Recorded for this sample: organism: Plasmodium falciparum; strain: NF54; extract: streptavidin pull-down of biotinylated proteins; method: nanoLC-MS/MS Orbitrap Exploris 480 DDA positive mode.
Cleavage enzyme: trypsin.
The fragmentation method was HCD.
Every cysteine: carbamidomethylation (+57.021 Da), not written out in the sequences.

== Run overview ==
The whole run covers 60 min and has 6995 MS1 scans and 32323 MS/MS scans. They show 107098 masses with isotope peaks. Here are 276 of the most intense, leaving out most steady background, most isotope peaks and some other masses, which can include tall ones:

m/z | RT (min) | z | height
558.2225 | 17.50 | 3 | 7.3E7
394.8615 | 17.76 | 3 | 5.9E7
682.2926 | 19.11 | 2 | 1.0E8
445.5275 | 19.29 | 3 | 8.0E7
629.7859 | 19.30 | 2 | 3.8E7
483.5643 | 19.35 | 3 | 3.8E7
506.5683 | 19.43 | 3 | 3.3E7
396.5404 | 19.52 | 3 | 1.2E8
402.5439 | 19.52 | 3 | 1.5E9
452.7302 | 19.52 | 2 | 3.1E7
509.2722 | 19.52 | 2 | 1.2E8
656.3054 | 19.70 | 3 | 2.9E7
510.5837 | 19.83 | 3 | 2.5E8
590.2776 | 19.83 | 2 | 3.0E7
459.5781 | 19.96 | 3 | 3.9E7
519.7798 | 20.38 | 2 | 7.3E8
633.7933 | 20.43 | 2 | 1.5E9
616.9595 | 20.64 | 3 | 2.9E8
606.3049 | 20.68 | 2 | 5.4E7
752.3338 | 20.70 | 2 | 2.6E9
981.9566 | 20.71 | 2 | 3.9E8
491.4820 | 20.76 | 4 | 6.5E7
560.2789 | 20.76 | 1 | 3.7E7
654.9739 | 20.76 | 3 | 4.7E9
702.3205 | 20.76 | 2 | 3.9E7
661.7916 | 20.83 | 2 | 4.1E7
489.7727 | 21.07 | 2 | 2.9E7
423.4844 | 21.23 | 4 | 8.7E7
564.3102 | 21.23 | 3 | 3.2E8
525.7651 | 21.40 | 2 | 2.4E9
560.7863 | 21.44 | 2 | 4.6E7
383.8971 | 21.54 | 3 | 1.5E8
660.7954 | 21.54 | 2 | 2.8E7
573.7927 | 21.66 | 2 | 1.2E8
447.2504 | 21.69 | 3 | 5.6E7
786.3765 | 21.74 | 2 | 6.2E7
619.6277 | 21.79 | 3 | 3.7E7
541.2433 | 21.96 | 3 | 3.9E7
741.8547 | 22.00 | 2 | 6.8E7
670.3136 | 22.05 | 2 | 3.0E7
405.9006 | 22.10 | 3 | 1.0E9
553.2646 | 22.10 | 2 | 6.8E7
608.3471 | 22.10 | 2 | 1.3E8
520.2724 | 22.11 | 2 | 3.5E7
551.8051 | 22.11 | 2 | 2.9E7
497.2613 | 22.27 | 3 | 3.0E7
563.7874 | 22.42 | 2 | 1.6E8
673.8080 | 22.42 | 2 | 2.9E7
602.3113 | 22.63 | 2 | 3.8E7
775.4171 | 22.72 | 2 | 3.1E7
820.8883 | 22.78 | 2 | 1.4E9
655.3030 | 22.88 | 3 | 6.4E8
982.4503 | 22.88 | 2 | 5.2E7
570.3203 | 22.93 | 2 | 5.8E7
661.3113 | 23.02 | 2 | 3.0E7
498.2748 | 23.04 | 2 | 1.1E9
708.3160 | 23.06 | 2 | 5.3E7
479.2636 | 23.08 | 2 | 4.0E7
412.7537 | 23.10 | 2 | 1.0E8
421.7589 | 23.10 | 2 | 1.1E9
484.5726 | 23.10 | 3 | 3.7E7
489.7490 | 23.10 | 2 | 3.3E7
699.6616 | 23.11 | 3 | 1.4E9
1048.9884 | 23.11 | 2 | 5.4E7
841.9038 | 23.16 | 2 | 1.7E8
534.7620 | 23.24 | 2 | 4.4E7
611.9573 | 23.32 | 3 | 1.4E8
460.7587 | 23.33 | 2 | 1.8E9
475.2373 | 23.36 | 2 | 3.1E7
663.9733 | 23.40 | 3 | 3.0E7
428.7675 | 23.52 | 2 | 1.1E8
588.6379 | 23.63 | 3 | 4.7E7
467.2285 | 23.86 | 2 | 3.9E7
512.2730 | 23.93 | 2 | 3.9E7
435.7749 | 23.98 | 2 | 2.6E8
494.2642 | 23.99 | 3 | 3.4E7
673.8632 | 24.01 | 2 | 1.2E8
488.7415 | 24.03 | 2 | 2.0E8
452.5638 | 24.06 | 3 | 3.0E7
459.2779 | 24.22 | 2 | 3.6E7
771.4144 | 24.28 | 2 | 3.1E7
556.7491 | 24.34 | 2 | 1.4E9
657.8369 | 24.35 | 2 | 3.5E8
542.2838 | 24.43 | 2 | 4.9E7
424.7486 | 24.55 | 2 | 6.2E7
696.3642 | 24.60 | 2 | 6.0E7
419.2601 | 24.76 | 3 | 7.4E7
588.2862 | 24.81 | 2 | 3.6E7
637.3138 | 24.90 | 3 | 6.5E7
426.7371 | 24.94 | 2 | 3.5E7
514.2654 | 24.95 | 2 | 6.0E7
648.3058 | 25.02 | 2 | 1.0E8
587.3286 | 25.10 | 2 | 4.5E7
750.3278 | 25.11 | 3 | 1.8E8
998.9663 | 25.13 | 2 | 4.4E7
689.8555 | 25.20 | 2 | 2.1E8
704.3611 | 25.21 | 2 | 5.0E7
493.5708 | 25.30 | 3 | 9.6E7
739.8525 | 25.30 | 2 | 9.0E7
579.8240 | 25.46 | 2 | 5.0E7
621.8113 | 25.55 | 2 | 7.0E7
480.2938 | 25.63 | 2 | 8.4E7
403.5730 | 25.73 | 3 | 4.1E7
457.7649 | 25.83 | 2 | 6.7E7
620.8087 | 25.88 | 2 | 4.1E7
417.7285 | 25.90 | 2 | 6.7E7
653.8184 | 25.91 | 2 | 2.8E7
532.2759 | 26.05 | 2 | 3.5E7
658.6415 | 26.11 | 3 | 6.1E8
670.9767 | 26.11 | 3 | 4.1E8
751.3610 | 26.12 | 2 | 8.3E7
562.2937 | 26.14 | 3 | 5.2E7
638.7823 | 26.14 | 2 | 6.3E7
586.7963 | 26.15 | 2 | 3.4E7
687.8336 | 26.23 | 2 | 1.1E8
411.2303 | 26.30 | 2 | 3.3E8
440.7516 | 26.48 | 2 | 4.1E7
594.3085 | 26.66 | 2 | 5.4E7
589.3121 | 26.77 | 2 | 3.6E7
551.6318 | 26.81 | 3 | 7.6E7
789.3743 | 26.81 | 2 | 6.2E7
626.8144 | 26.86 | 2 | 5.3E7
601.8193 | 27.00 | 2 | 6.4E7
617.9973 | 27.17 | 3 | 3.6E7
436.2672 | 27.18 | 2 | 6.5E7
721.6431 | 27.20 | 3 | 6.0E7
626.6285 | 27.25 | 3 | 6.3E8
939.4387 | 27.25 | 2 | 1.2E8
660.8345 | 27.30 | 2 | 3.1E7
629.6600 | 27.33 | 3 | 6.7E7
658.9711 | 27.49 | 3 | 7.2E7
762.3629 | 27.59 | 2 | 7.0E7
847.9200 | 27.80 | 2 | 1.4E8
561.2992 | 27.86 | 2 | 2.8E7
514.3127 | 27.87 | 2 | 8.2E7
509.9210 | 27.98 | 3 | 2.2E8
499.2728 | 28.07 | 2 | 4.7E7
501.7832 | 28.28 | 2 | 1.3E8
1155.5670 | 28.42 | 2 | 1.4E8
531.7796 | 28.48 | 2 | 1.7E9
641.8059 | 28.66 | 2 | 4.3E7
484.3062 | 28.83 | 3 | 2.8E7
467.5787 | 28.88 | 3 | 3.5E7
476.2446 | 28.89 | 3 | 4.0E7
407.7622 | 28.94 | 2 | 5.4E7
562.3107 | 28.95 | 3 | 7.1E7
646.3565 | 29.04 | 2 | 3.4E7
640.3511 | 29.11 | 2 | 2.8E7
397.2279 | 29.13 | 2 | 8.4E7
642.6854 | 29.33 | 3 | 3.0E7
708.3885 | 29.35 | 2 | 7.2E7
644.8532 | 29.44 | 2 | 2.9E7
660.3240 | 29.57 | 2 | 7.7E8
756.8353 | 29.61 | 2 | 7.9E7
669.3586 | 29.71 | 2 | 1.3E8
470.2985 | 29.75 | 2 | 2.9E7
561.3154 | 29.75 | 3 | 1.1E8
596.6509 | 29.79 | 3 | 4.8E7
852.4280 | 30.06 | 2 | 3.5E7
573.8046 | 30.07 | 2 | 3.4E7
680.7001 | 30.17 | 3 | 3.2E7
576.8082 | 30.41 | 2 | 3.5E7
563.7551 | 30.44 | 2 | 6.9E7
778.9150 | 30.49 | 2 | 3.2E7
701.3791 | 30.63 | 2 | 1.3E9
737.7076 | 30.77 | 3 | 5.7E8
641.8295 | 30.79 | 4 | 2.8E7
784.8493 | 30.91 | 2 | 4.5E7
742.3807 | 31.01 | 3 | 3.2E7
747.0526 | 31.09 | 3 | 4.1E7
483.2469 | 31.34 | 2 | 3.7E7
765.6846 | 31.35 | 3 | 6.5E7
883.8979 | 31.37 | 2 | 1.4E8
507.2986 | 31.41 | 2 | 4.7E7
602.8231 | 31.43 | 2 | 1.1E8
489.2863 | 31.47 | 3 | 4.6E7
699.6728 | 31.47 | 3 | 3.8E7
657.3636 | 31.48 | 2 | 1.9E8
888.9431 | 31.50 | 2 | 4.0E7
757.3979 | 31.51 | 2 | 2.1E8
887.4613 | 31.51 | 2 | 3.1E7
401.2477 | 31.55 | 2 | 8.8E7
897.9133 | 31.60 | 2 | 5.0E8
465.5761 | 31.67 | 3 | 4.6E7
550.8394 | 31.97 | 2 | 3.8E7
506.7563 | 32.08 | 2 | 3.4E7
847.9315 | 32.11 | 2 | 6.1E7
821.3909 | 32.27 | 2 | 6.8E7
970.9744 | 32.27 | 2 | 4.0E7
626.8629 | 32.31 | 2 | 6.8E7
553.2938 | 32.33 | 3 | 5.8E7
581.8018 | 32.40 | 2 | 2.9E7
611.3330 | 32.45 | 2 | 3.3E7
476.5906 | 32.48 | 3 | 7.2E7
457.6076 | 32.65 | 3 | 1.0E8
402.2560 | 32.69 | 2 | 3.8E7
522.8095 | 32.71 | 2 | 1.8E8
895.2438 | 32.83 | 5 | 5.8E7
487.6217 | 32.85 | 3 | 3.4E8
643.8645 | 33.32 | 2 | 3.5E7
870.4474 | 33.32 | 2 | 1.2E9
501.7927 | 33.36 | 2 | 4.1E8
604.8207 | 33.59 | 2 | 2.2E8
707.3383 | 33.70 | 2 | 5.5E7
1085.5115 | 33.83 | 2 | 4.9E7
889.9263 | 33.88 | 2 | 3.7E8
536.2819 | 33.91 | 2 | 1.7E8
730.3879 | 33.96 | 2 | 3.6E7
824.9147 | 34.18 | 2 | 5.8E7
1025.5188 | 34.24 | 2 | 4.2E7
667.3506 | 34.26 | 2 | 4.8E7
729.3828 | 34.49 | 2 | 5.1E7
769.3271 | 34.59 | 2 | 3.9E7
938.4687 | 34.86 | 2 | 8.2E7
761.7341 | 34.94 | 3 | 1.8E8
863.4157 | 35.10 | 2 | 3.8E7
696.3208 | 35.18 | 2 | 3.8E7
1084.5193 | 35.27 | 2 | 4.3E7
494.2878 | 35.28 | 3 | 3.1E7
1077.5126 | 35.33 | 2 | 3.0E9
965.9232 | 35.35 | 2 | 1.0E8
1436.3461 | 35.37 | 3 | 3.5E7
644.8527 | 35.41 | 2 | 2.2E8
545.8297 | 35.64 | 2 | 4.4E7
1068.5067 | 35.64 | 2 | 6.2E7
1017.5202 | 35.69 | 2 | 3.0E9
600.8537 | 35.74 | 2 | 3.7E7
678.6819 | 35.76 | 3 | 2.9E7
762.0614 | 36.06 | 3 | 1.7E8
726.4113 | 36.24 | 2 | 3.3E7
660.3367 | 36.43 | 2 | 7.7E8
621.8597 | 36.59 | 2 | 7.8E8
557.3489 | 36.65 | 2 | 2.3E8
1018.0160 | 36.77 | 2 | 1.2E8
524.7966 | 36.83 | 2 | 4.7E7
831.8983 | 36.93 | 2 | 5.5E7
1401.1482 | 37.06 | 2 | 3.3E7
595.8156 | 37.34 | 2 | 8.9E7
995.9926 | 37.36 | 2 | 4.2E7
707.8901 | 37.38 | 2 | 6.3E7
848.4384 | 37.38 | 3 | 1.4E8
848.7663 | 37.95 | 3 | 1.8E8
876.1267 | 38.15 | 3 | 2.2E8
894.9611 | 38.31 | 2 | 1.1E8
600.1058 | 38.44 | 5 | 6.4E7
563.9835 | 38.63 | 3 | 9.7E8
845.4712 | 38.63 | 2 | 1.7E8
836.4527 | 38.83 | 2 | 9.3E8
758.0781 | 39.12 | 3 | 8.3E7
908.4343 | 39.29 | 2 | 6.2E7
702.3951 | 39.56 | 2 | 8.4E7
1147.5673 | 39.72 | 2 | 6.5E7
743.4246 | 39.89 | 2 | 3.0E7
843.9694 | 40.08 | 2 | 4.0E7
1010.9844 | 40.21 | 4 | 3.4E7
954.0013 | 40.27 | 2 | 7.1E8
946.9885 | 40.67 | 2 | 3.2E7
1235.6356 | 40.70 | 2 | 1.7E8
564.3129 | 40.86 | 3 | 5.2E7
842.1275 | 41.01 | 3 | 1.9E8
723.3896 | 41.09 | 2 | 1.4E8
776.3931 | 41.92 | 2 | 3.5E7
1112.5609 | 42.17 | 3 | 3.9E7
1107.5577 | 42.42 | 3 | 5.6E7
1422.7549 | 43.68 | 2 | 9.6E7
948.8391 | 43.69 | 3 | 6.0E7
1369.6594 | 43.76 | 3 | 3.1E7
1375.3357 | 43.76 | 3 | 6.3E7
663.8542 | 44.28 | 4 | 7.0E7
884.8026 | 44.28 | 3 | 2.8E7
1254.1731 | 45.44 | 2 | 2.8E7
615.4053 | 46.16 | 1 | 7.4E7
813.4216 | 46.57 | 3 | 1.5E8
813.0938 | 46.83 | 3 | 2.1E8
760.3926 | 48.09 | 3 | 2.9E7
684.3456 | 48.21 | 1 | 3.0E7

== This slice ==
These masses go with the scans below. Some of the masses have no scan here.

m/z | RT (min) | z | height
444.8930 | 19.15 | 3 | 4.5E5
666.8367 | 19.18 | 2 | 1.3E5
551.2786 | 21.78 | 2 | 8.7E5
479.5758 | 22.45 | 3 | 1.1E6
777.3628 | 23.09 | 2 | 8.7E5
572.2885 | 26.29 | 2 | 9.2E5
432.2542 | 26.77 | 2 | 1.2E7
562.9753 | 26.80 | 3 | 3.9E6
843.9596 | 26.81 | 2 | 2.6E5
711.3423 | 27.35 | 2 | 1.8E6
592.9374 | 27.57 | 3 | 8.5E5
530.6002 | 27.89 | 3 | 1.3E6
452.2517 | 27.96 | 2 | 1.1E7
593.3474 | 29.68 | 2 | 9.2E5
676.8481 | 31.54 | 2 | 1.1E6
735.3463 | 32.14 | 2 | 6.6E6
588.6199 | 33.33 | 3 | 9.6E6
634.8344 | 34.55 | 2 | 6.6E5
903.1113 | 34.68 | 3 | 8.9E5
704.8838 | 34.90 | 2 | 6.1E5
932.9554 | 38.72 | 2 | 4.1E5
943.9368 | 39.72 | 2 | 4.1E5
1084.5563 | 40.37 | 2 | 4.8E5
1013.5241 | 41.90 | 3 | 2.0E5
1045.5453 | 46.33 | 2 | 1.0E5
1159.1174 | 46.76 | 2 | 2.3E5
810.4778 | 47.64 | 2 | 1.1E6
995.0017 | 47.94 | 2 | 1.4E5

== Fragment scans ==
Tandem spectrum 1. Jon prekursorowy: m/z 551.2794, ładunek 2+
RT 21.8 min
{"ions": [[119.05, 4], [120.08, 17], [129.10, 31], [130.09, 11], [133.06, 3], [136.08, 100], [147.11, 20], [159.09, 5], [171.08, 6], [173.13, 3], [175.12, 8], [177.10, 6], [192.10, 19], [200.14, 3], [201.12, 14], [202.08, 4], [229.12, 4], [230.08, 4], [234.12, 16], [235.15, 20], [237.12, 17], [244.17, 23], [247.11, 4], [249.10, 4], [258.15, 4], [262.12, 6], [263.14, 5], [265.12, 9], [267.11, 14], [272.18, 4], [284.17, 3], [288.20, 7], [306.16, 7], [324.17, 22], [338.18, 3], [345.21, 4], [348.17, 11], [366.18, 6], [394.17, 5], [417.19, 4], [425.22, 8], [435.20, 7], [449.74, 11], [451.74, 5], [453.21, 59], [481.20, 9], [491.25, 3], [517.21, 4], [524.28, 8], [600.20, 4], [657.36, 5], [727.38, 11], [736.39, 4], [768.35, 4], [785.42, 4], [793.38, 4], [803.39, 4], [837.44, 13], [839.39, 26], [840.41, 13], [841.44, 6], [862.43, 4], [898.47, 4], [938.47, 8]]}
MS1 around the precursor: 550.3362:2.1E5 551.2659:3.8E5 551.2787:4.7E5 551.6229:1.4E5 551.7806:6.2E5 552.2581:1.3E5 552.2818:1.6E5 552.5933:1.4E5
Peptide call: no peptide assigned

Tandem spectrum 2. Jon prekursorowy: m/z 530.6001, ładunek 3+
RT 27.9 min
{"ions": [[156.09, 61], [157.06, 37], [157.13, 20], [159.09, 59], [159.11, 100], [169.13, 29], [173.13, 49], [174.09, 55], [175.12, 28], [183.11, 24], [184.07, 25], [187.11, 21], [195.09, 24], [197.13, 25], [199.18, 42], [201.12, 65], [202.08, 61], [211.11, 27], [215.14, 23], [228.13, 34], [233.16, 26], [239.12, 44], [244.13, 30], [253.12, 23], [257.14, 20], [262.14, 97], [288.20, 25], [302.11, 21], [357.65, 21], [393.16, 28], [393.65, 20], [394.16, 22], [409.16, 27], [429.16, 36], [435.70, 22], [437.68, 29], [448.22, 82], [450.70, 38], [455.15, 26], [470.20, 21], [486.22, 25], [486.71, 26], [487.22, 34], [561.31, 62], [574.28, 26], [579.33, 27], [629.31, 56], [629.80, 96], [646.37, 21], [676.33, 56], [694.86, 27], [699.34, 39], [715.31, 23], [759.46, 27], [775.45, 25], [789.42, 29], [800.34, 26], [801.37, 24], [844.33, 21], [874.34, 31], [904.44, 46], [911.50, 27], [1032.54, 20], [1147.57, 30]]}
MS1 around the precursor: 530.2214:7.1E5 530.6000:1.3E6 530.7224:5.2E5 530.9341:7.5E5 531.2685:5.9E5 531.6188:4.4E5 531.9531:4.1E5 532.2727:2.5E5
Peptide call: NSLQDKDLDLWDK [very high]
Marked peaks: 159.09 (immonium W), 174.09 (a(2)), 184.07 (b(2)-H2O), 202.08 (b(2)), 244.13 (y(2)-H2O), 262.14 (y(2)), 448.22 (y(3)), 487.22 (int(QDKD)), 561.31 (y(4)), 574.28 (y(9) 2+), 629.31 (y(10)-H2O 2+), 629.80 (y(10)-NH3 2+), 676.33 (y(5)), 694.86 (y(11) 2+), 789.42 (y(6)), 801.37 (b(7)), 904.44 (y(7)), 1032.54 (y(8)), 1147.57 (y(9))

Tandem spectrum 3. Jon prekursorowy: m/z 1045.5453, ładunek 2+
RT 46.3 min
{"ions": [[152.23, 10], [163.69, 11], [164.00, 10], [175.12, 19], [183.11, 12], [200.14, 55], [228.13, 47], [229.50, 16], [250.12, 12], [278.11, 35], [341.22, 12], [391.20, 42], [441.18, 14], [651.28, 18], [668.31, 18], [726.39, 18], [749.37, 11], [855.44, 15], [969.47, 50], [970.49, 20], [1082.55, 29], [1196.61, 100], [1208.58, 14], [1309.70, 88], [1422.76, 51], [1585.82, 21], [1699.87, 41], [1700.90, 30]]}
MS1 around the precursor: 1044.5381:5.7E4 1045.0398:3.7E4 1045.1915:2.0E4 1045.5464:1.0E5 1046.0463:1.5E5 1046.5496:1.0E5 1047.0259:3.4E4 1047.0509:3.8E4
Peptide call: NLYNYLINLNESGFIFR [very high]
Marked peaks: 175.12 (y(1)), 200.14 (a(2)), 228.13 (b(2)), 250.12 (int(YN-CO)), 278.11 (int(YN)), 341.22 (int(LIN)), 391.20 (b(3)), 441.18 (int(YNY)), 651.28 (b(5)-NH3), 668.31 (b(5)), 726.39 (y(6)), 855.44 (y(7)), 969.47 (y(8)), 1082.55 (y(9)), 1196.61 (y(10)), 1309.70 (y(11)), 1422.76 (y(12)), 1585.82 (y(13)), 1699.87 (y(14))

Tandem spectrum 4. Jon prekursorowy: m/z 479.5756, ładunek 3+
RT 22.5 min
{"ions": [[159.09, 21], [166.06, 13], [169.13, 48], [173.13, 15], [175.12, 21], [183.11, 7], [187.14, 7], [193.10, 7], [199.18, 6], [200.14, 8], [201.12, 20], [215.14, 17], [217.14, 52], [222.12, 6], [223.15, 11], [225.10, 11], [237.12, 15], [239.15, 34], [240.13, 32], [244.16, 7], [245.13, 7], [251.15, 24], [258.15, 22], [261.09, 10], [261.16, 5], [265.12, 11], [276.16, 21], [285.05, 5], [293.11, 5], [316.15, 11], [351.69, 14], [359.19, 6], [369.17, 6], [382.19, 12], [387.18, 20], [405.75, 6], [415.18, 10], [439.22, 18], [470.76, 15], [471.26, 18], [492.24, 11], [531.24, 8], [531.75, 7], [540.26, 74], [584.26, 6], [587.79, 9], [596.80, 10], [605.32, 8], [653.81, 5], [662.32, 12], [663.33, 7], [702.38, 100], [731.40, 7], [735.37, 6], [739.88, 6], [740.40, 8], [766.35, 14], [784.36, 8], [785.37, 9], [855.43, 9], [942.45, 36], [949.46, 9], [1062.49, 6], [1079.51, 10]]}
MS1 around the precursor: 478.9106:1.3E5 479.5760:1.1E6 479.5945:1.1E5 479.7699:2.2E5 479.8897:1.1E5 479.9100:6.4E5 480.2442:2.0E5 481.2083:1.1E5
Peptide call: IMLHSDSITYEK [very high]
Marked peaks: 217.14 (a(2)), 245.13 (b(2)), 258.15 (y(2)-H2O), 276.16 (y(2)), 316.15 (int(DSI)), 382.19 (int(MLH)), 439.22 (y(3)), 531.24 (y(9)-H2O 2+), 540.26 (y(4)), 587.79 (y(10)-H2O 2+), 596.80 (y(10) 2+), 653.81 (y(11)-NH3 2+), 662.32 (y(11) 2+), 740.40 (y(6)), 766.35 (b(7)-H2O), 784.36 (b(7)), 855.43 (y(7)), 942.45 (y(8)), 1062.49 (y(9)-NH3), 1079.51 (y(9))

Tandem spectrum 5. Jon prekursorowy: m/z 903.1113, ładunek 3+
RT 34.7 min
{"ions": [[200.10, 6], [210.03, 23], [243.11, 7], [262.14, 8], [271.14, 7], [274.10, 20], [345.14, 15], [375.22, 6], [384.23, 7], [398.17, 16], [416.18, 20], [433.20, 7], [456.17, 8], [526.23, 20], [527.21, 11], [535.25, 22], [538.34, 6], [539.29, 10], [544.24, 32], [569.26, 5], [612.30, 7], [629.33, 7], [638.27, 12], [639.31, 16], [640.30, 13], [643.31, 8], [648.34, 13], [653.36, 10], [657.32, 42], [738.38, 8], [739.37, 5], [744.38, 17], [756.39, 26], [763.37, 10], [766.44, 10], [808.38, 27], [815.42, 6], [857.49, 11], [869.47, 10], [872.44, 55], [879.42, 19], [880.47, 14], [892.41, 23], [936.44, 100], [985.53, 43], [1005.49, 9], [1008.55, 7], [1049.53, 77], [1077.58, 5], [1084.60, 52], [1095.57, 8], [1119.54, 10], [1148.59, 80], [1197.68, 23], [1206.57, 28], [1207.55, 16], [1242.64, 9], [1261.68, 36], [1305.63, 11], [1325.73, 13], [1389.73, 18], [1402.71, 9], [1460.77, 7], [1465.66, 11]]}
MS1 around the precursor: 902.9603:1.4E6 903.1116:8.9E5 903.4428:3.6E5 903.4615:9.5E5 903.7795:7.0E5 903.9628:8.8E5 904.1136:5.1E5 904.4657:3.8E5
Peptide call: KPNVVDINQSFCVSNIEDICIDK [very high]
Marked peaks: 262.14 (y(2)), 375.22 (y(3)), 535.25 (y(4)), 538.34 (b(5)), 539.29 (b(10)-H2O 2+), 648.34 (y(5)), 653.36 (b(6)), 763.37 (y(6)), 766.44 (b(7)), 880.47 (b(8)), 892.41 (y(7)), 1005.49 (y(8)), 1008.55 (b(9)), 1077.58 (b(10)-H2O), 1095.57 (b(10)), 1119.54 (y(9)), 1206.57 (y(10)), 1242.64 (b(11)), 1305.63 (y(11)), 1465.66 (y(12))
Likely interfering peptide: TGDAAQIVIGAGINMAM(+15.99)R [z=2] - 274.10 (b(3)), 345.14 (b(4)), 416.18 (b(5)), 544.24 (b(6)), 638.27 (y(5)), 657.32 (b(7)), 756.39 (b(8)), 808.38 (y(7)), 869.47 (b(9)), 879.42 (y(8)), 936.44 (y(9)), 1049.53 (y(10)), 1148.59 (y(11)), 1261.68 (y(12)), 1389.73 (y(13)), 1460.77 (y(14))

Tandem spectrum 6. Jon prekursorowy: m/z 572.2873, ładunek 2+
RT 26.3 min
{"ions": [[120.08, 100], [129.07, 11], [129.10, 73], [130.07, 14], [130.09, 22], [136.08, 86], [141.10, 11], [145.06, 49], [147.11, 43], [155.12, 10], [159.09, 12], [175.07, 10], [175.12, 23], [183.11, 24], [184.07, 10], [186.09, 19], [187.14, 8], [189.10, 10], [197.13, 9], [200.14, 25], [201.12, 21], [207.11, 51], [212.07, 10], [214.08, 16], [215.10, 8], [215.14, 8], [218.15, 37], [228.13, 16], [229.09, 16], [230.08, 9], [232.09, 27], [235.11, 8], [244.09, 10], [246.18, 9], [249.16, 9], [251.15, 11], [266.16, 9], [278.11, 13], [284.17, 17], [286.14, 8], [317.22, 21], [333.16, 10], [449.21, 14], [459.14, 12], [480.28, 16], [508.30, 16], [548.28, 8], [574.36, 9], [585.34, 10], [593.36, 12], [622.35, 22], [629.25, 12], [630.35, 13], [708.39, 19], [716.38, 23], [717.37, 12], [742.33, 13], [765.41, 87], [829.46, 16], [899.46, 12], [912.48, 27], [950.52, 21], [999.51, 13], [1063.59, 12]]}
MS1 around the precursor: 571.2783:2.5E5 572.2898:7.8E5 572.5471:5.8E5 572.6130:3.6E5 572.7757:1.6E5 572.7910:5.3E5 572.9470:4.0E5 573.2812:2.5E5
Peptide call: SGSFGDIYVAK [very high]
Marked peaks: 120.08 (immonium F), 129.10 (y(1)-H2O), 130.09 (y(1)-NH3), 136.08 (immonium Y), 145.06 (b(2)), 147.11 (y(1)), 200.14 (y(2)-H2O), 201.12 (y(2)-NH3), 207.11 (int(SF-CO)), 214.08 (b(3)-H2O), 218.15 (y(2)), 232.09 (b(3)), 235.11 (int(SF)), 286.14 (int(GDI)), 317.22 (y(3)), 480.28 (y(4)), 593.36 (y(5)), 708.39 (y(6)), 765.41 (y(7)), 912.48 (y(8)), 999.51 (y(9))

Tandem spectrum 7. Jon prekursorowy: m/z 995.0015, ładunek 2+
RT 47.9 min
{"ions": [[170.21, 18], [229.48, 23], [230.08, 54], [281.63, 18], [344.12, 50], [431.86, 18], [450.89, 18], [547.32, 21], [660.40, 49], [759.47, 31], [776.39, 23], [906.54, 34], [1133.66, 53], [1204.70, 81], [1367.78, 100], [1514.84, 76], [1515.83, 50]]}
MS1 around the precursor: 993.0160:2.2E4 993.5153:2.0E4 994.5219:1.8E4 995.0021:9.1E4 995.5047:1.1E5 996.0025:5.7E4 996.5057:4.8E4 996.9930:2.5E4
Peptide call: NDNMFYANLFVLTALSR [very high]
Marked peaks: 230.08 (b(2)), 344.12 (b(3)), 547.32 (y(5)), 660.40 (y(6)), 759.47 (y(7)), 906.54 (y(8)), 1133.66 (y(10)), 1204.70 (y(11)), 1367.78 (y(12)), 1514.84 (y(13))

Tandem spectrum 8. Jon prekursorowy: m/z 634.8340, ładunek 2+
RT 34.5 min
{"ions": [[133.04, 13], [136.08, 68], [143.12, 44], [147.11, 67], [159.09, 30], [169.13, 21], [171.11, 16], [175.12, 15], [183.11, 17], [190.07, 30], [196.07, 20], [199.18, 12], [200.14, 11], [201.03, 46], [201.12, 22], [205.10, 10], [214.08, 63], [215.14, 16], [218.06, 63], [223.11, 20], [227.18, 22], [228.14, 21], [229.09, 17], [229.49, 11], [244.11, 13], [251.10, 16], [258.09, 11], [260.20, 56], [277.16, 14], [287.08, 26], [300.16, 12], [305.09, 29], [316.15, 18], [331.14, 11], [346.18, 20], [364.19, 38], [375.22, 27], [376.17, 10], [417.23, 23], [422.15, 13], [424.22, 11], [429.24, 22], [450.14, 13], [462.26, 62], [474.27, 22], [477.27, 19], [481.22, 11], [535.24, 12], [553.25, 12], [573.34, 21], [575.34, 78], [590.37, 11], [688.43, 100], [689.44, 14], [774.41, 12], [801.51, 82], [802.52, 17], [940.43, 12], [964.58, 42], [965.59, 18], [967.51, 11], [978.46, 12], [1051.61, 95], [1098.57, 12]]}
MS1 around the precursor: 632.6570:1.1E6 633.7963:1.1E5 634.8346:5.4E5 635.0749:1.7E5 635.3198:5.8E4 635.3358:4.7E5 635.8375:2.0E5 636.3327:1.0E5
Peptide call: GCSYLLLSDLK [very high]
Marked peaks: 133.04 (immonium C(cam)), 136.08 (immonium Y), 147.11 (y(1)), 183.11 (int(LS-H2O)), 190.07 (a(2)), 199.18 (int(LL-CO)), 201.12 (int(LS)), 218.06 (b(2)), 223.11 (int(SY-CO)), 227.18 (int(LL)), 251.10 (int(SY)), 260.20 (y(2)), 277.16 (int(YL)), 287.08 (b(3)-H2O), 305.09 (b(3)), 316.15 (int(LSD)), 346.18 (int(SYL-H2O)), 364.19 (int(SYL)), 375.22 (y(3)), 429.24 (int(LLSD)), 450.14 (b(4)-H2O), 462.26 (y(4)), 477.27 (int(SYLL)), 575.34 (y(5)), 688.43 (y(6)), 801.51 (y(7)), 964.58 (y(8)), 1051.61 (y(9))

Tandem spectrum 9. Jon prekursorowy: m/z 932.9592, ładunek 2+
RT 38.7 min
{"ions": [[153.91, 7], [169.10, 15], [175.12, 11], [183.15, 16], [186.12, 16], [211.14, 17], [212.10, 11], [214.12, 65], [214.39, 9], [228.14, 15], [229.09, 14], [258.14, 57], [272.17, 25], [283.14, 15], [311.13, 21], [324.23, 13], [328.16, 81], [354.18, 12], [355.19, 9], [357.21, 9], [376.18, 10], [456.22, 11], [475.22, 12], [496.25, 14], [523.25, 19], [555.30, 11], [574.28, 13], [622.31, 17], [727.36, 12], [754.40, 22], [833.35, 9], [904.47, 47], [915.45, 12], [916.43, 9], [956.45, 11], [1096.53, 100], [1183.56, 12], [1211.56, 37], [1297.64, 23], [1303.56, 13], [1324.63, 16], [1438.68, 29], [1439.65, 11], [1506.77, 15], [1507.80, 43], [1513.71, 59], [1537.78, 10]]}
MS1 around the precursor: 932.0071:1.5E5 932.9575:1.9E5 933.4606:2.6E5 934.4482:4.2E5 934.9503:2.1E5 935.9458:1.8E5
Peptide call: VNNVNLDPFTEVFNDK [very high]
Marked peaks: 186.12 (a(2)), 214.12 (b(2)), 228.14 (int(NL)), 229.09 (int(NN)), 311.13 (b(3)-NH3), 328.16 (b(3)), 376.18 (y(3)), 475.22 (int(PFTE)), 523.25 (y(4)), 574.28 (int(PFTEV)), 622.31 (y(5)), 1096.53 (y(9)), 1211.56 (y(10)), 1324.63 (y(11)), 1438.68 (y(12)), 1537.78 (y(13))

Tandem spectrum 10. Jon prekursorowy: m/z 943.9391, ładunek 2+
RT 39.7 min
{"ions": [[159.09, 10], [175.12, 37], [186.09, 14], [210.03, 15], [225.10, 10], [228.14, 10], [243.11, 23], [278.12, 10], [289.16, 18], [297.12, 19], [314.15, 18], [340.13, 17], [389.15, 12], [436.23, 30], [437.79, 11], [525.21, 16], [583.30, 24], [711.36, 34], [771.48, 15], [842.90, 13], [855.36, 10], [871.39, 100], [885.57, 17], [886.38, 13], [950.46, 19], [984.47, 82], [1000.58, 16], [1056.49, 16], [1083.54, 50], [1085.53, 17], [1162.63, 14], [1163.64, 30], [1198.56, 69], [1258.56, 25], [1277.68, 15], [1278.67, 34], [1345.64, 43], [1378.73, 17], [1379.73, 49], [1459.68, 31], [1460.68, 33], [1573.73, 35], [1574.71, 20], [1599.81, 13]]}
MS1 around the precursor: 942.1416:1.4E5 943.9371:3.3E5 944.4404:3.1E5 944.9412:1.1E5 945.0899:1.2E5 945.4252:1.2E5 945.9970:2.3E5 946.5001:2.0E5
Peptide call: ANQNNFDVICQFFNR [very high]
Marked peaks: 175.12 (y(1)), 186.09 (b(2)), 243.11 (int(NQ)), 289.16 (y(2)), 297.12 (b(3)-NH3), 314.15 (b(3)), 436.23 (y(3)), 525.21 (b(5)-NH3), 583.30 (y(4)), 711.36 (y(5)), 871.39 (y(6)), 886.38 (b(8)-NH3), 984.47 (y(7)), 1083.54 (y(8)), 1198.56 (y(9)), 1345.64 (y(10)), 1459.68 (y(11)), 1460.68 (y(11) iso1), 1573.73 (y(12))

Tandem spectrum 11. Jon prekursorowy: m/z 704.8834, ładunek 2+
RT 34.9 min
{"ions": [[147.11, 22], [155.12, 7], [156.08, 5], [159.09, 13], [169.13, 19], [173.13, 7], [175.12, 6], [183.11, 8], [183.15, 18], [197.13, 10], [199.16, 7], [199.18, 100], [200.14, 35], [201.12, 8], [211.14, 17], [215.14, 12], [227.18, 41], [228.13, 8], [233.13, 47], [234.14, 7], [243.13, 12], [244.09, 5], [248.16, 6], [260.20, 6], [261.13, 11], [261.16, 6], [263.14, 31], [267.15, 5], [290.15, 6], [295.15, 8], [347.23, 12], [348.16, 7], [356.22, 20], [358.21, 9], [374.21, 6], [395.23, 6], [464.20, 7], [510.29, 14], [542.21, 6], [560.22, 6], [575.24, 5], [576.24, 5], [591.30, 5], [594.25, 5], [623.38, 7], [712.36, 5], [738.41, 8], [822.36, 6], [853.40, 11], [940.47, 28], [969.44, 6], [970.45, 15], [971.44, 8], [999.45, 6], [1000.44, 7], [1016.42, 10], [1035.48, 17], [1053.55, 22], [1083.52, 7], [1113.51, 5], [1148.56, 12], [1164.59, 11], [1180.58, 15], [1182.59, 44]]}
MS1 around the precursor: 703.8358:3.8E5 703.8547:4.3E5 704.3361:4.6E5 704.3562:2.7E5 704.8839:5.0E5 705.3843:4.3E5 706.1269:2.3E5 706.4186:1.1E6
Peptide call: LIELSDDIYSLK [very high]
Marked peaks: 147.11 (y(1)), 199.18 (a(2)), 227.18 (b(2)), 260.20 (y(2)), 347.23 (y(3)), 356.22 (b(3)), 510.29 (y(4)), 623.38 (y(5)), 738.41 (y(6)), 940.47 (y(8)), 1053.55 (y(9)), 1164.59 (y(10)-H2O), 1182.59 (y(10))

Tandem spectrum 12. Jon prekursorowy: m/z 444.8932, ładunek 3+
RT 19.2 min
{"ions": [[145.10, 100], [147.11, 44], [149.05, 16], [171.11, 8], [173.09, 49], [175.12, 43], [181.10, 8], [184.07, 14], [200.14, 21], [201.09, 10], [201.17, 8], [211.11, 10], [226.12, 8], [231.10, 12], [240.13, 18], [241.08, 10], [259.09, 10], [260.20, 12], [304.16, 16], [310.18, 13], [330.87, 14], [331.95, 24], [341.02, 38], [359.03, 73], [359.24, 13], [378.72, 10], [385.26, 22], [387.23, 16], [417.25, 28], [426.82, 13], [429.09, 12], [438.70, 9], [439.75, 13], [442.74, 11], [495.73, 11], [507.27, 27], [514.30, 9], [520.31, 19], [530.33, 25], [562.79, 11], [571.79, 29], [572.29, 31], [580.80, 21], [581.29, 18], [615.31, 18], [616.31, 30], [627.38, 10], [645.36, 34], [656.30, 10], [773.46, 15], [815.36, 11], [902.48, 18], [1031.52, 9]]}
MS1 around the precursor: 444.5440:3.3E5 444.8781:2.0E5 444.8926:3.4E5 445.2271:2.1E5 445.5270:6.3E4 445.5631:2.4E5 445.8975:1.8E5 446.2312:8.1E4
Peptide call: TAEEEKDILER [very high]
Marked peaks: 145.10 (a(2)), 173.09 (b(2)), 175.12 (y(1)), 201.09 (int(AE)), 231.10 (int(EE-CO)), 241.08 (int(EE-H2O)), 259.09 (int(EE)), 304.16 (y(2)), 378.72 (y(6)-NH3 2+), 387.23 (y(6) 2+), 417.25 (y(3)), 442.74 (y(7)-H2O 2+), 507.27 (y(8)-H2O 2+), 530.33 (y(4)), 571.79 (y(9)-H2O 2+), 572.29 (y(9)-H2O 2+ iso1), 580.80 (y(9) 2+), 616.31 (y(10) 2+), 645.36 (y(5)), 773.46 (y(6))

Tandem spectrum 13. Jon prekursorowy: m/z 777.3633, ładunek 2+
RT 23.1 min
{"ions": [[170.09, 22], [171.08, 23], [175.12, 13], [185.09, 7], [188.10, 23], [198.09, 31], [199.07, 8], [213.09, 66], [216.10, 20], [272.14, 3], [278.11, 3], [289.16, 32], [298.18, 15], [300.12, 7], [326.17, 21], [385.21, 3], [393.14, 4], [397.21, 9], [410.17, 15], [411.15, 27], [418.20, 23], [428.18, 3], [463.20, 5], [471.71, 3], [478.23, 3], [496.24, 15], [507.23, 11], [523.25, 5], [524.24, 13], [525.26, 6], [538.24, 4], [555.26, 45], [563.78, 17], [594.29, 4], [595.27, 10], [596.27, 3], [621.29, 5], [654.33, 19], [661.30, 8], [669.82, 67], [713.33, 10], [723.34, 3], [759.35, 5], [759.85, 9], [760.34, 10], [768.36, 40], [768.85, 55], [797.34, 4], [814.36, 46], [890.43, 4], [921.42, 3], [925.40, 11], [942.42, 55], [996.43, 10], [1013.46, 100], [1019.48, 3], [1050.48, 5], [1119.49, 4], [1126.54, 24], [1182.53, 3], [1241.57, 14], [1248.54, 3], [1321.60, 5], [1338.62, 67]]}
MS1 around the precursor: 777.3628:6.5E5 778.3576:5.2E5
Peptide call: QSPDIAQCVHENR [very high]
Marked peaks: 175.12 (y(1)), 185.09 (int(SP)), 188.10 (a(2)), 198.09 (b(2)-H2O), 199.07 (b(2)-NH3), 213.09 (int(PD)), 216.10 (b(2)), 272.14 (y(2)-NH3), 289.16 (y(2)), 300.12 (int(SPD)), 326.17 (int(PDI)), 397.21 (int(PDIA)), 410.17 (b(4)-H2O), 411.15 (b(4)-NH3), 418.20 (y(3)), 428.18 (b(4)), 463.20 (y(7)-NH3 2+), 471.71 (y(7) 2+), 507.23 (y(8) 2+), 523.25 (b(5)-H2O), 524.24 (b(5)-NH3), 538.24 (y(4)-NH3), 555.26 (y(4)), 563.78 (y(9) 2+), 594.29 (b(6)-H2O), 595.27 (b(6)-NH3), 621.29 (y(10) 2+), 654.33 (y(5)), 661.30 (y(11)-NH3 2+), 669.82 (y(11) 2+), 713.33 (y(12) 2+), 768.36 (p-H2O 2+), 768.85 (p-NH3 2+), 797.34 (y(6)-NH3), 814.36 (y(6)), 925.40 (y(7)-NH3), 942.42 (y(7)), 996.43 (y(8)-NH3), 1013.46 (y(8)), 1119.49 (b(10)-NH3), 1126.54 (y(9)), 1241.57 (y(10)), 1248.54 (b(11)-NH3), 1321.60 (y(11)-NH3), 1338.62 (y(11))

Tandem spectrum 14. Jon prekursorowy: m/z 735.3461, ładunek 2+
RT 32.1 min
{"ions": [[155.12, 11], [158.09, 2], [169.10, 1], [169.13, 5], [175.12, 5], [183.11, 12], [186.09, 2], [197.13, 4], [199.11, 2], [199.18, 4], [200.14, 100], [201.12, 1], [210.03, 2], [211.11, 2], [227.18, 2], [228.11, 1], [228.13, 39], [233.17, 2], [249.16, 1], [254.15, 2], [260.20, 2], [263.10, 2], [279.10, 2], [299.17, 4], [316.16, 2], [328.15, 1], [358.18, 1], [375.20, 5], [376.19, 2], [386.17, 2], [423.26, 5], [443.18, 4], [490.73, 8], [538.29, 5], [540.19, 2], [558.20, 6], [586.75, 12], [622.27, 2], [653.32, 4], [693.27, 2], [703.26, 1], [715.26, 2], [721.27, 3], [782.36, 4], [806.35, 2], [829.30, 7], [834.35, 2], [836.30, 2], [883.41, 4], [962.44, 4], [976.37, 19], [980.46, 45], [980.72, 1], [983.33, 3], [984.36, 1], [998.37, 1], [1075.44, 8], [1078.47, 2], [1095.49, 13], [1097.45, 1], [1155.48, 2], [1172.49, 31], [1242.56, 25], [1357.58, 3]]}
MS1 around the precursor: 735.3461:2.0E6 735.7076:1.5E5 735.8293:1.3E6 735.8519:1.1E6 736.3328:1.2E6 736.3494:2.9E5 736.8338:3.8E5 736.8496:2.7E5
Peptide call: NIFDPTEDDYLK [very high]
Marked peaks: 199.11 (int(PT)), 200.14 (a(2)), 211.11 (b(2)-NH3), 228.13 (b(2)), 260.20 (y(2)), 263.10 (int(FD)), 279.10 (int(DY)), 328.15 (int(PTE)), 358.18 (b(3)-NH3), 375.20 (b(3)), 423.26 (y(3)), 443.18 (int(DPTE)), 490.73 (y(8) 2+), 538.29 (y(4)), 558.20 (int(PTEDD)), 653.32 (y(5)), 721.27 (int(PTEDDY)), 782.36 (y(6)), 883.41 (y(7)), 962.44 (y(8)-H2O), 980.46 (y(8)), 1078.47 (y(9)-NH3), 1095.49 (y(9)), 1242.56 (y(10))

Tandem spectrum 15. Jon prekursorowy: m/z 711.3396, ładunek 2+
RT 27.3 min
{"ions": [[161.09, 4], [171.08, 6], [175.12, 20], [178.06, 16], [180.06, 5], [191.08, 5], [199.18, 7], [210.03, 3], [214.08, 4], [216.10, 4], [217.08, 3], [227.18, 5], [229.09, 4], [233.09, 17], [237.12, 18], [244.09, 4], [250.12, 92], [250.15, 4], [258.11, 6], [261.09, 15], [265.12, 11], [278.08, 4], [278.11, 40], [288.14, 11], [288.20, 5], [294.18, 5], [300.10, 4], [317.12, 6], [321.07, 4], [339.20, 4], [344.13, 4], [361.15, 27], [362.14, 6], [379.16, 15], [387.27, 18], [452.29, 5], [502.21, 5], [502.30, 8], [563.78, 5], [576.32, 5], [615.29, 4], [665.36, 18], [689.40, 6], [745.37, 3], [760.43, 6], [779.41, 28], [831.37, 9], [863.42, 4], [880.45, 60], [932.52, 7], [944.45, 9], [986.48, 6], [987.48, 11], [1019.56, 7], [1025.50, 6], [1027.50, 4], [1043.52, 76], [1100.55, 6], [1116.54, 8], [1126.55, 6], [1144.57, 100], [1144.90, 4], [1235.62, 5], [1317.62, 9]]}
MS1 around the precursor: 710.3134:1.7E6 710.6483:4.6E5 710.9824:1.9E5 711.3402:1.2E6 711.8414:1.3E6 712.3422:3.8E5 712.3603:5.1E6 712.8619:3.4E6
Peptide call: NYTYTNYDVLR [very high]
Marked peaks: 175.12 (y(1)), 216.10 (int(TN)), 237.12 (int(YT-CO)), 250.12 (a(2)), 261.09 (b(2)-NH3), 265.12 (int(YT)), 278.11 (b(2)), 288.20 (y(2)), 361.15 (b(3)-H2O), 379.16 (b(3)), 387.27 (y(3)), 502.30 (y(4)), 563.78 (y(9)-H2O 2+), 665.36 (y(5)), 779.41 (y(6)), 863.42 (y(7)-NH3), 880.45 (y(7)), 1025.50 (y(8)-H2O), 1043.52 (y(8)), 1126.55 (y(9)-H2O), 1144.57 (y(9))

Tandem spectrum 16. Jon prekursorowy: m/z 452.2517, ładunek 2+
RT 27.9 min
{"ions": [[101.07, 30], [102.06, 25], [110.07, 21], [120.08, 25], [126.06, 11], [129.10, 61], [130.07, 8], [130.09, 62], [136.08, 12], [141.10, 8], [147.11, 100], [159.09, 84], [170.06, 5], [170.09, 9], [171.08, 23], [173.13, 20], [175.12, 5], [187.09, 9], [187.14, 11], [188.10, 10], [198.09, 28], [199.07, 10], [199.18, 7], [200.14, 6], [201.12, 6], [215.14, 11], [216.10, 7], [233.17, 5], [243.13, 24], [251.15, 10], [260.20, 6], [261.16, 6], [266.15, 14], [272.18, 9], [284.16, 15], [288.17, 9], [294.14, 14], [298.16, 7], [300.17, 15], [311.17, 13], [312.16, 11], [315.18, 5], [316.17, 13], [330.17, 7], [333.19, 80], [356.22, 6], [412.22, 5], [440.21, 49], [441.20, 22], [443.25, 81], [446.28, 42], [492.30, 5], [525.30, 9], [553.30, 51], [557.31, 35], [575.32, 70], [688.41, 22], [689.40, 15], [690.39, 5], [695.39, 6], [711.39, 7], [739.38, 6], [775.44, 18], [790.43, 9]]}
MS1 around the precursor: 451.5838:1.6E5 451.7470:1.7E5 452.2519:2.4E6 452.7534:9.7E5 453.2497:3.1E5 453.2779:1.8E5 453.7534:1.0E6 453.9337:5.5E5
Peptide call: QSIELWK [very high]
Marked peaks: 101.07 (a(1)), 102.06 (immonium E), 129.10 (y(1)-H2O), 130.09 (y(1)-NH3), 147.11 (y(1)), 159.09 (immonium W), 173.13 (int(SI-CO)), 188.10 (a(2)), 198.09 (b(2)-H2O), 199.07 (b(2)-NH3), 201.12 (int(SI)), 215.14 (int(IE-CO)), 216.10 (b(2)), 243.13 (int(IE)), 272.18 (int(LW-CO)), 300.17 (int(LW)), 311.17 (b(3)-H2O), 312.16 (b(3)-NH3), 315.18 (y(2)-H2O), 316.17 (y(2)-NH3), 330.17 (int(SIE)), 333.19 (y(2)), 356.22 (int(IEL)), 440.21 (b(4)-H2O), 441.20 (b(4)-NH3), 443.25 (p-H2O 2+), 446.28 (y(3)), 553.30 (b(5)-H2O), 557.31 (y(4)-H2O), 575.32 (y(4)), 688.41 (y(5)), 739.38 (b(6)-H2O), 775.44 (y(6))

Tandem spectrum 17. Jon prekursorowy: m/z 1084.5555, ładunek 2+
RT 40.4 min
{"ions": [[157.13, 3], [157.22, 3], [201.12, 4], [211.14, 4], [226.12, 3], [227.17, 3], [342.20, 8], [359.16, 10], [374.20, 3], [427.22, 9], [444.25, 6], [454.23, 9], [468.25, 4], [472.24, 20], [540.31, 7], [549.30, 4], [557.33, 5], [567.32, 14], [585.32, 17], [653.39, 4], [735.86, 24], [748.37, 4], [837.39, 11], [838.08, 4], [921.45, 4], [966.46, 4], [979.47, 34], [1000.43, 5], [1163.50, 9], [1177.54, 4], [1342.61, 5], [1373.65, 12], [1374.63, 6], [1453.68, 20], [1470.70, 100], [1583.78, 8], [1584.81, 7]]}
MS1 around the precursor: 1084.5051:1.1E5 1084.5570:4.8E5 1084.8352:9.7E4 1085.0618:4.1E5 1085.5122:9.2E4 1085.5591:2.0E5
Peptide call: GSVDILLPPIYYNSNNNFK [high]
Marked peaks: 211.14 (int(LP)), 226.12 (b(3)-H2O), 342.20 (int(DIL)), 359.16 (b(4)), 374.20 (int(PIY)), 444.25 (a(5)), 454.23 (b(5)-H2O), 472.24 (b(5)), 557.33 (a(6)), 567.32 (b(6)-H2O), 585.32 (b(6)), 735.86 (y(12) 2+), 837.39 (y(7)), 1000.43 (y(8)), 1163.50 (y(9)), 1373.65 (y(11)), 1453.68 (y(12)-NH3), 1470.70 (y(12)), 1583.78 (y(13))

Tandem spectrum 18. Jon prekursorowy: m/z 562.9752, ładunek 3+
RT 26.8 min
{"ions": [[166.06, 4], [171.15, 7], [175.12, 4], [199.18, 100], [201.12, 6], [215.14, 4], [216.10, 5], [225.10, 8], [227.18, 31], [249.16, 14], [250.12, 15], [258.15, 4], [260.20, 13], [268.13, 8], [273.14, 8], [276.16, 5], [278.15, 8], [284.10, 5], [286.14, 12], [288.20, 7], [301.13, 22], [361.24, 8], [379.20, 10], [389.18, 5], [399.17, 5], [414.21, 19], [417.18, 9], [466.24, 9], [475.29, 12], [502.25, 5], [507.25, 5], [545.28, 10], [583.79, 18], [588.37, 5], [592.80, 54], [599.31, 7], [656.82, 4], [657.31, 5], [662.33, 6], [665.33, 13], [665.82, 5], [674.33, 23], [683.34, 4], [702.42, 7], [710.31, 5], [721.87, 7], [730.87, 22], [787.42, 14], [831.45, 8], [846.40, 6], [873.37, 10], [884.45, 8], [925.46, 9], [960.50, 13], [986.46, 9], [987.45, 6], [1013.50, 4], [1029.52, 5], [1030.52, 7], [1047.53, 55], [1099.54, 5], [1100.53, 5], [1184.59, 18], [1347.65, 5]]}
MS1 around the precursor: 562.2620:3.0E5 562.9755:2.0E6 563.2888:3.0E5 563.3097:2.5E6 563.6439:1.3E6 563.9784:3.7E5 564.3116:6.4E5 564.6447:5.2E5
Peptide call: LLIYHSEENINTLK [very high]
Marked peaks: 199.18 (a(2)), 215.14 (int(TL)), 216.10 (int(NT)), 225.10 (int(HS)), 227.18 (b(2)), 260.20 (y(2)), 273.14 (int(YH-CO)), 301.13 (int(YH)), 361.24 (y(3)), 414.21 (int(IYH)), 475.29 (y(4)), 583.79 (y(10)-H2O 2+), 588.37 (y(5)), 592.80 (y(10) 2+), 665.33 (y(11)-H2O 2+), 665.82 (y(11)-NH3 2+), 674.33 (y(11) 2+), 702.42 (y(6)), 721.87 (y(12)-H2O 2+), 730.87 (y(12) 2+), 787.42 (y(13) 2+), 831.45 (y(7)), 960.50 (y(8)), 1029.52 (y(9)-H2O), 1047.53 (y(9)), 1099.54 (b(9)), 1184.59 (y(10)), 1347.65 (y(11))

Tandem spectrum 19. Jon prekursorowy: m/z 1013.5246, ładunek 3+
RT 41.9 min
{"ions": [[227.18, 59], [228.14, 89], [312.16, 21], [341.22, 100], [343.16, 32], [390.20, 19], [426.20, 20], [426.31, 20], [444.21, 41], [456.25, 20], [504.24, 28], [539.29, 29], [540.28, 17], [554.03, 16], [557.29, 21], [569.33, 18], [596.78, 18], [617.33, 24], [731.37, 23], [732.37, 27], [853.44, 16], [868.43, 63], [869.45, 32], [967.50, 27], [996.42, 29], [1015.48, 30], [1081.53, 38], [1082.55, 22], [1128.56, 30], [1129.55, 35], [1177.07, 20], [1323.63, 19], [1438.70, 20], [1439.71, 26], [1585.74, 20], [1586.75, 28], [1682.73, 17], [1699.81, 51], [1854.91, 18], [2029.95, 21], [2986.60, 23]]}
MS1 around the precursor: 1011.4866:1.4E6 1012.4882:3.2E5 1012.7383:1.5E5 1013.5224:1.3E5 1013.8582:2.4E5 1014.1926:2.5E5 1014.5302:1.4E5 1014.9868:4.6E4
Peptide call: none found

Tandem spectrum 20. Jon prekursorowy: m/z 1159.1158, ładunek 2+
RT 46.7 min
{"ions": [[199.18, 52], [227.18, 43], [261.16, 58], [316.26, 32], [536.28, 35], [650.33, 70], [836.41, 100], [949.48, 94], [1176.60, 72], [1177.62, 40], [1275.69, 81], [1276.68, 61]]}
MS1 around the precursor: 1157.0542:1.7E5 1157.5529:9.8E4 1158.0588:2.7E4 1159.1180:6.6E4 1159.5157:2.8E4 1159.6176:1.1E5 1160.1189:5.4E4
Peptide call: LLETETNQIVNILWNQFNK [high]
Marked peaks: 199.18 (a(2)), 227.18 (b(2)), 261.16 (y(2)), 536.28 (y(4)), 650.33 (y(5)), 836.41 (y(6)), 949.48 (y(7)), 1176.60 (y(9)), 1275.69 (y(10))

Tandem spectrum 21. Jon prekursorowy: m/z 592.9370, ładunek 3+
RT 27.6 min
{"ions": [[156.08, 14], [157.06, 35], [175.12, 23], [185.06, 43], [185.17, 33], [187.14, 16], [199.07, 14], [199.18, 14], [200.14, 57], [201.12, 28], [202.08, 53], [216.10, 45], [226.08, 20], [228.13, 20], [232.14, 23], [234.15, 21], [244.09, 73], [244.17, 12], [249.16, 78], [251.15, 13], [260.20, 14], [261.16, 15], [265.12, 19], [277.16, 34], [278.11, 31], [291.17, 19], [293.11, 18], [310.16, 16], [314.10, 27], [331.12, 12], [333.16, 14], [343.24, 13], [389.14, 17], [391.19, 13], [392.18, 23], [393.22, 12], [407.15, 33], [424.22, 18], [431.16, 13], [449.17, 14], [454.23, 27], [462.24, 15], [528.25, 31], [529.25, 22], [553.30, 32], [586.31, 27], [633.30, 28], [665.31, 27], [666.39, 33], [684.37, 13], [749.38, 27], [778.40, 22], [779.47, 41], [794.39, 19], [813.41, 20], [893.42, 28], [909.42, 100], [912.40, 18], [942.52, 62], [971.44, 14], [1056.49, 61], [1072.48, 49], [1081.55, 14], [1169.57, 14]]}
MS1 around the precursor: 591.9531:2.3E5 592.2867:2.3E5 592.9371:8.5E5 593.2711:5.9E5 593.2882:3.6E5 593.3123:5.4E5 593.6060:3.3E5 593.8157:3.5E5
Peptide call: SNEYNIYDIHYMSK [very high]
Marked peaks: 185.06 (b(2)-NH3), 202.08 (b(2)), 234.15 (y(2)), 314.10 (b(3)-NH3), 331.12 (b(3)), 333.16 (y(5) 2+), 528.25 (y(4)), 529.25 (int(YDIH)), 633.30 (y(10)-H2O 2+), 665.31 (y(5)), 778.40 (y(6)), 893.42 (y(7)), 1056.49 (y(8)), 1169.57 (y(9))
Likely interfering peptide: IYDMNASMLK [z=2] - 260.20 (y(2)), 277.16 (b(2)), 392.18 (b(3)), 794.39 (y(7)), 909.42 (y(8)), 1072.48 (y(9))

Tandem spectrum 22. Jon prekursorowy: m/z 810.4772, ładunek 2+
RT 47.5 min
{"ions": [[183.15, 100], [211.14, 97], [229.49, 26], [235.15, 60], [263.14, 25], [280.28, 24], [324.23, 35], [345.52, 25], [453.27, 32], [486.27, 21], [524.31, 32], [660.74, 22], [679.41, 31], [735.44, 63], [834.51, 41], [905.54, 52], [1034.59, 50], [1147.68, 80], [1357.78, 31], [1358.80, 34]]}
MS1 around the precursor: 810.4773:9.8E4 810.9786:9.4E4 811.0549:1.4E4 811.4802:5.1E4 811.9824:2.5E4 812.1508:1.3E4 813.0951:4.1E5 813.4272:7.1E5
Peptide call: YVPLLEAVGLTFVAK [high]
Marked peaks: 183.15 (int(PL-CO)), 211.14 (int(PL)), 235.15 (a(2)), 263.14 (b(2)), 453.27 (y(9) 2+), 524.31 (int(PLLEA)), 679.41 (y(13) 2+), 735.44 (y(7)), 834.51 (y(8)), 905.54 (y(9)), 1034.59 (y(10)), 1147.68 (y(11)), 1357.78 (y(13)), 1358.80 (y(13) iso1)

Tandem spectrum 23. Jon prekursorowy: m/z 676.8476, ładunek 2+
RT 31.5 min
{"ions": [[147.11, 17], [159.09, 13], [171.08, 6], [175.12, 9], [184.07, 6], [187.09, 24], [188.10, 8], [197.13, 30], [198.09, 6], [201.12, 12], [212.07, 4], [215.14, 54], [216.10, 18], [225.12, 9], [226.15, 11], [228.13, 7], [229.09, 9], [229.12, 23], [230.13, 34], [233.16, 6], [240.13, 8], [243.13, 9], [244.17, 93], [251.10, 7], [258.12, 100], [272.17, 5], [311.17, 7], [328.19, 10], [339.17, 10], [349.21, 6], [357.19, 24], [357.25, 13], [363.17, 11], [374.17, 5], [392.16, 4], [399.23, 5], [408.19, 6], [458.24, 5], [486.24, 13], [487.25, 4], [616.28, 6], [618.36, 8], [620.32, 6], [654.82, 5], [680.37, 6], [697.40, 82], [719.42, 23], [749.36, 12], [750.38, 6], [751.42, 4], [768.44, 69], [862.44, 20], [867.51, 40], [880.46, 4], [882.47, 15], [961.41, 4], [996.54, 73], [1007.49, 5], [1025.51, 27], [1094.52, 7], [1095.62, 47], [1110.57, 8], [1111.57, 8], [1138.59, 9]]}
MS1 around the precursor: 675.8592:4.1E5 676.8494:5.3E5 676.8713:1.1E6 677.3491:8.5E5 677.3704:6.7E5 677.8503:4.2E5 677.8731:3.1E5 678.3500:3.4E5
Peptide call: ELNNYTNFLPK [very high]
Marked peaks: 147.11 (y(1)), 215.14 (a(2)), 225.12 (b(2)-H2O), 226.15 (y(2)-H2O), 243.13 (b(2)), 244.17 (y(2)), 339.17 (b(3)-H2O), 357.25 (y(3)), 363.17 (int(TNF)), 392.16 (int(NNY)), 616.28 (b(5)-H2O), 618.36 (y(5)), 719.42 (y(6)), 882.47 (y(7))
Likely interfering peptide: AWVEVAPLNTPR [z=2] - 175.12 (y(1)), 258.12 (b(2)), 272.17 (y(2)), 357.19 (b(3)), 486.24 (b(4)), 697.40 (y(6)), 768.44 (y(7)), 867.51 (y(8)), 996.54 (y(9)), 1095.62 (y(10))

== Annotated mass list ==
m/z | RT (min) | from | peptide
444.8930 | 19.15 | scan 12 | TAEEEKDILER
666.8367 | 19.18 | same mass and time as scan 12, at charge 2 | TAEEEKDILER
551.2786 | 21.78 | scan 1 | unknown
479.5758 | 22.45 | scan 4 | IMLHSDSITYEK
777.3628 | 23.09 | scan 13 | QSPDIAQCVHENR
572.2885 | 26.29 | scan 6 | SGSFGDIYVAK
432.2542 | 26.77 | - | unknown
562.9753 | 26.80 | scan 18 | LLIYHSEENINTLK
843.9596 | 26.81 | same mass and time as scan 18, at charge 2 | LLIYHSEENINTLK
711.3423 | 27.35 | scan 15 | NYTYTNYDVLR
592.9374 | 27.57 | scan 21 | SNEYNIYDIHYMSK
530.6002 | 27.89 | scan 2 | NSLQDKDLDLWDK
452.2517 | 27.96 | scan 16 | QSIELWK
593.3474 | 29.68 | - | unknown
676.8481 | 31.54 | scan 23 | ELNNYTNFLPK
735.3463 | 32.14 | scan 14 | NIFDPTEDDYLK
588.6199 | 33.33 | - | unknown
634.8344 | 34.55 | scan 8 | GCSYLLLSDLK
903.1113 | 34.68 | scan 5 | KPNVVDINQSFCVSNIEDICIDK
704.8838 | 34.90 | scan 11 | LIELSDDIYSLK
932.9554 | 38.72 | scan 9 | VNNVNLDPFTEVFNDK
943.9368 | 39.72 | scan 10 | ANQNNFDVICQFFNR
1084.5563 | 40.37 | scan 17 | GSVDILLPPIYYNSNNNFK
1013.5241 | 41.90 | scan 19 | unknown
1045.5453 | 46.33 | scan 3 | NLYNYLINLNESGFIFR
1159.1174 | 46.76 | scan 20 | LLETETNQIVNILWNQFNK
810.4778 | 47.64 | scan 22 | YVPLLEAVGLTFVAK
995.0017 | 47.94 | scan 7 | NDNMFYANLFVLTALSR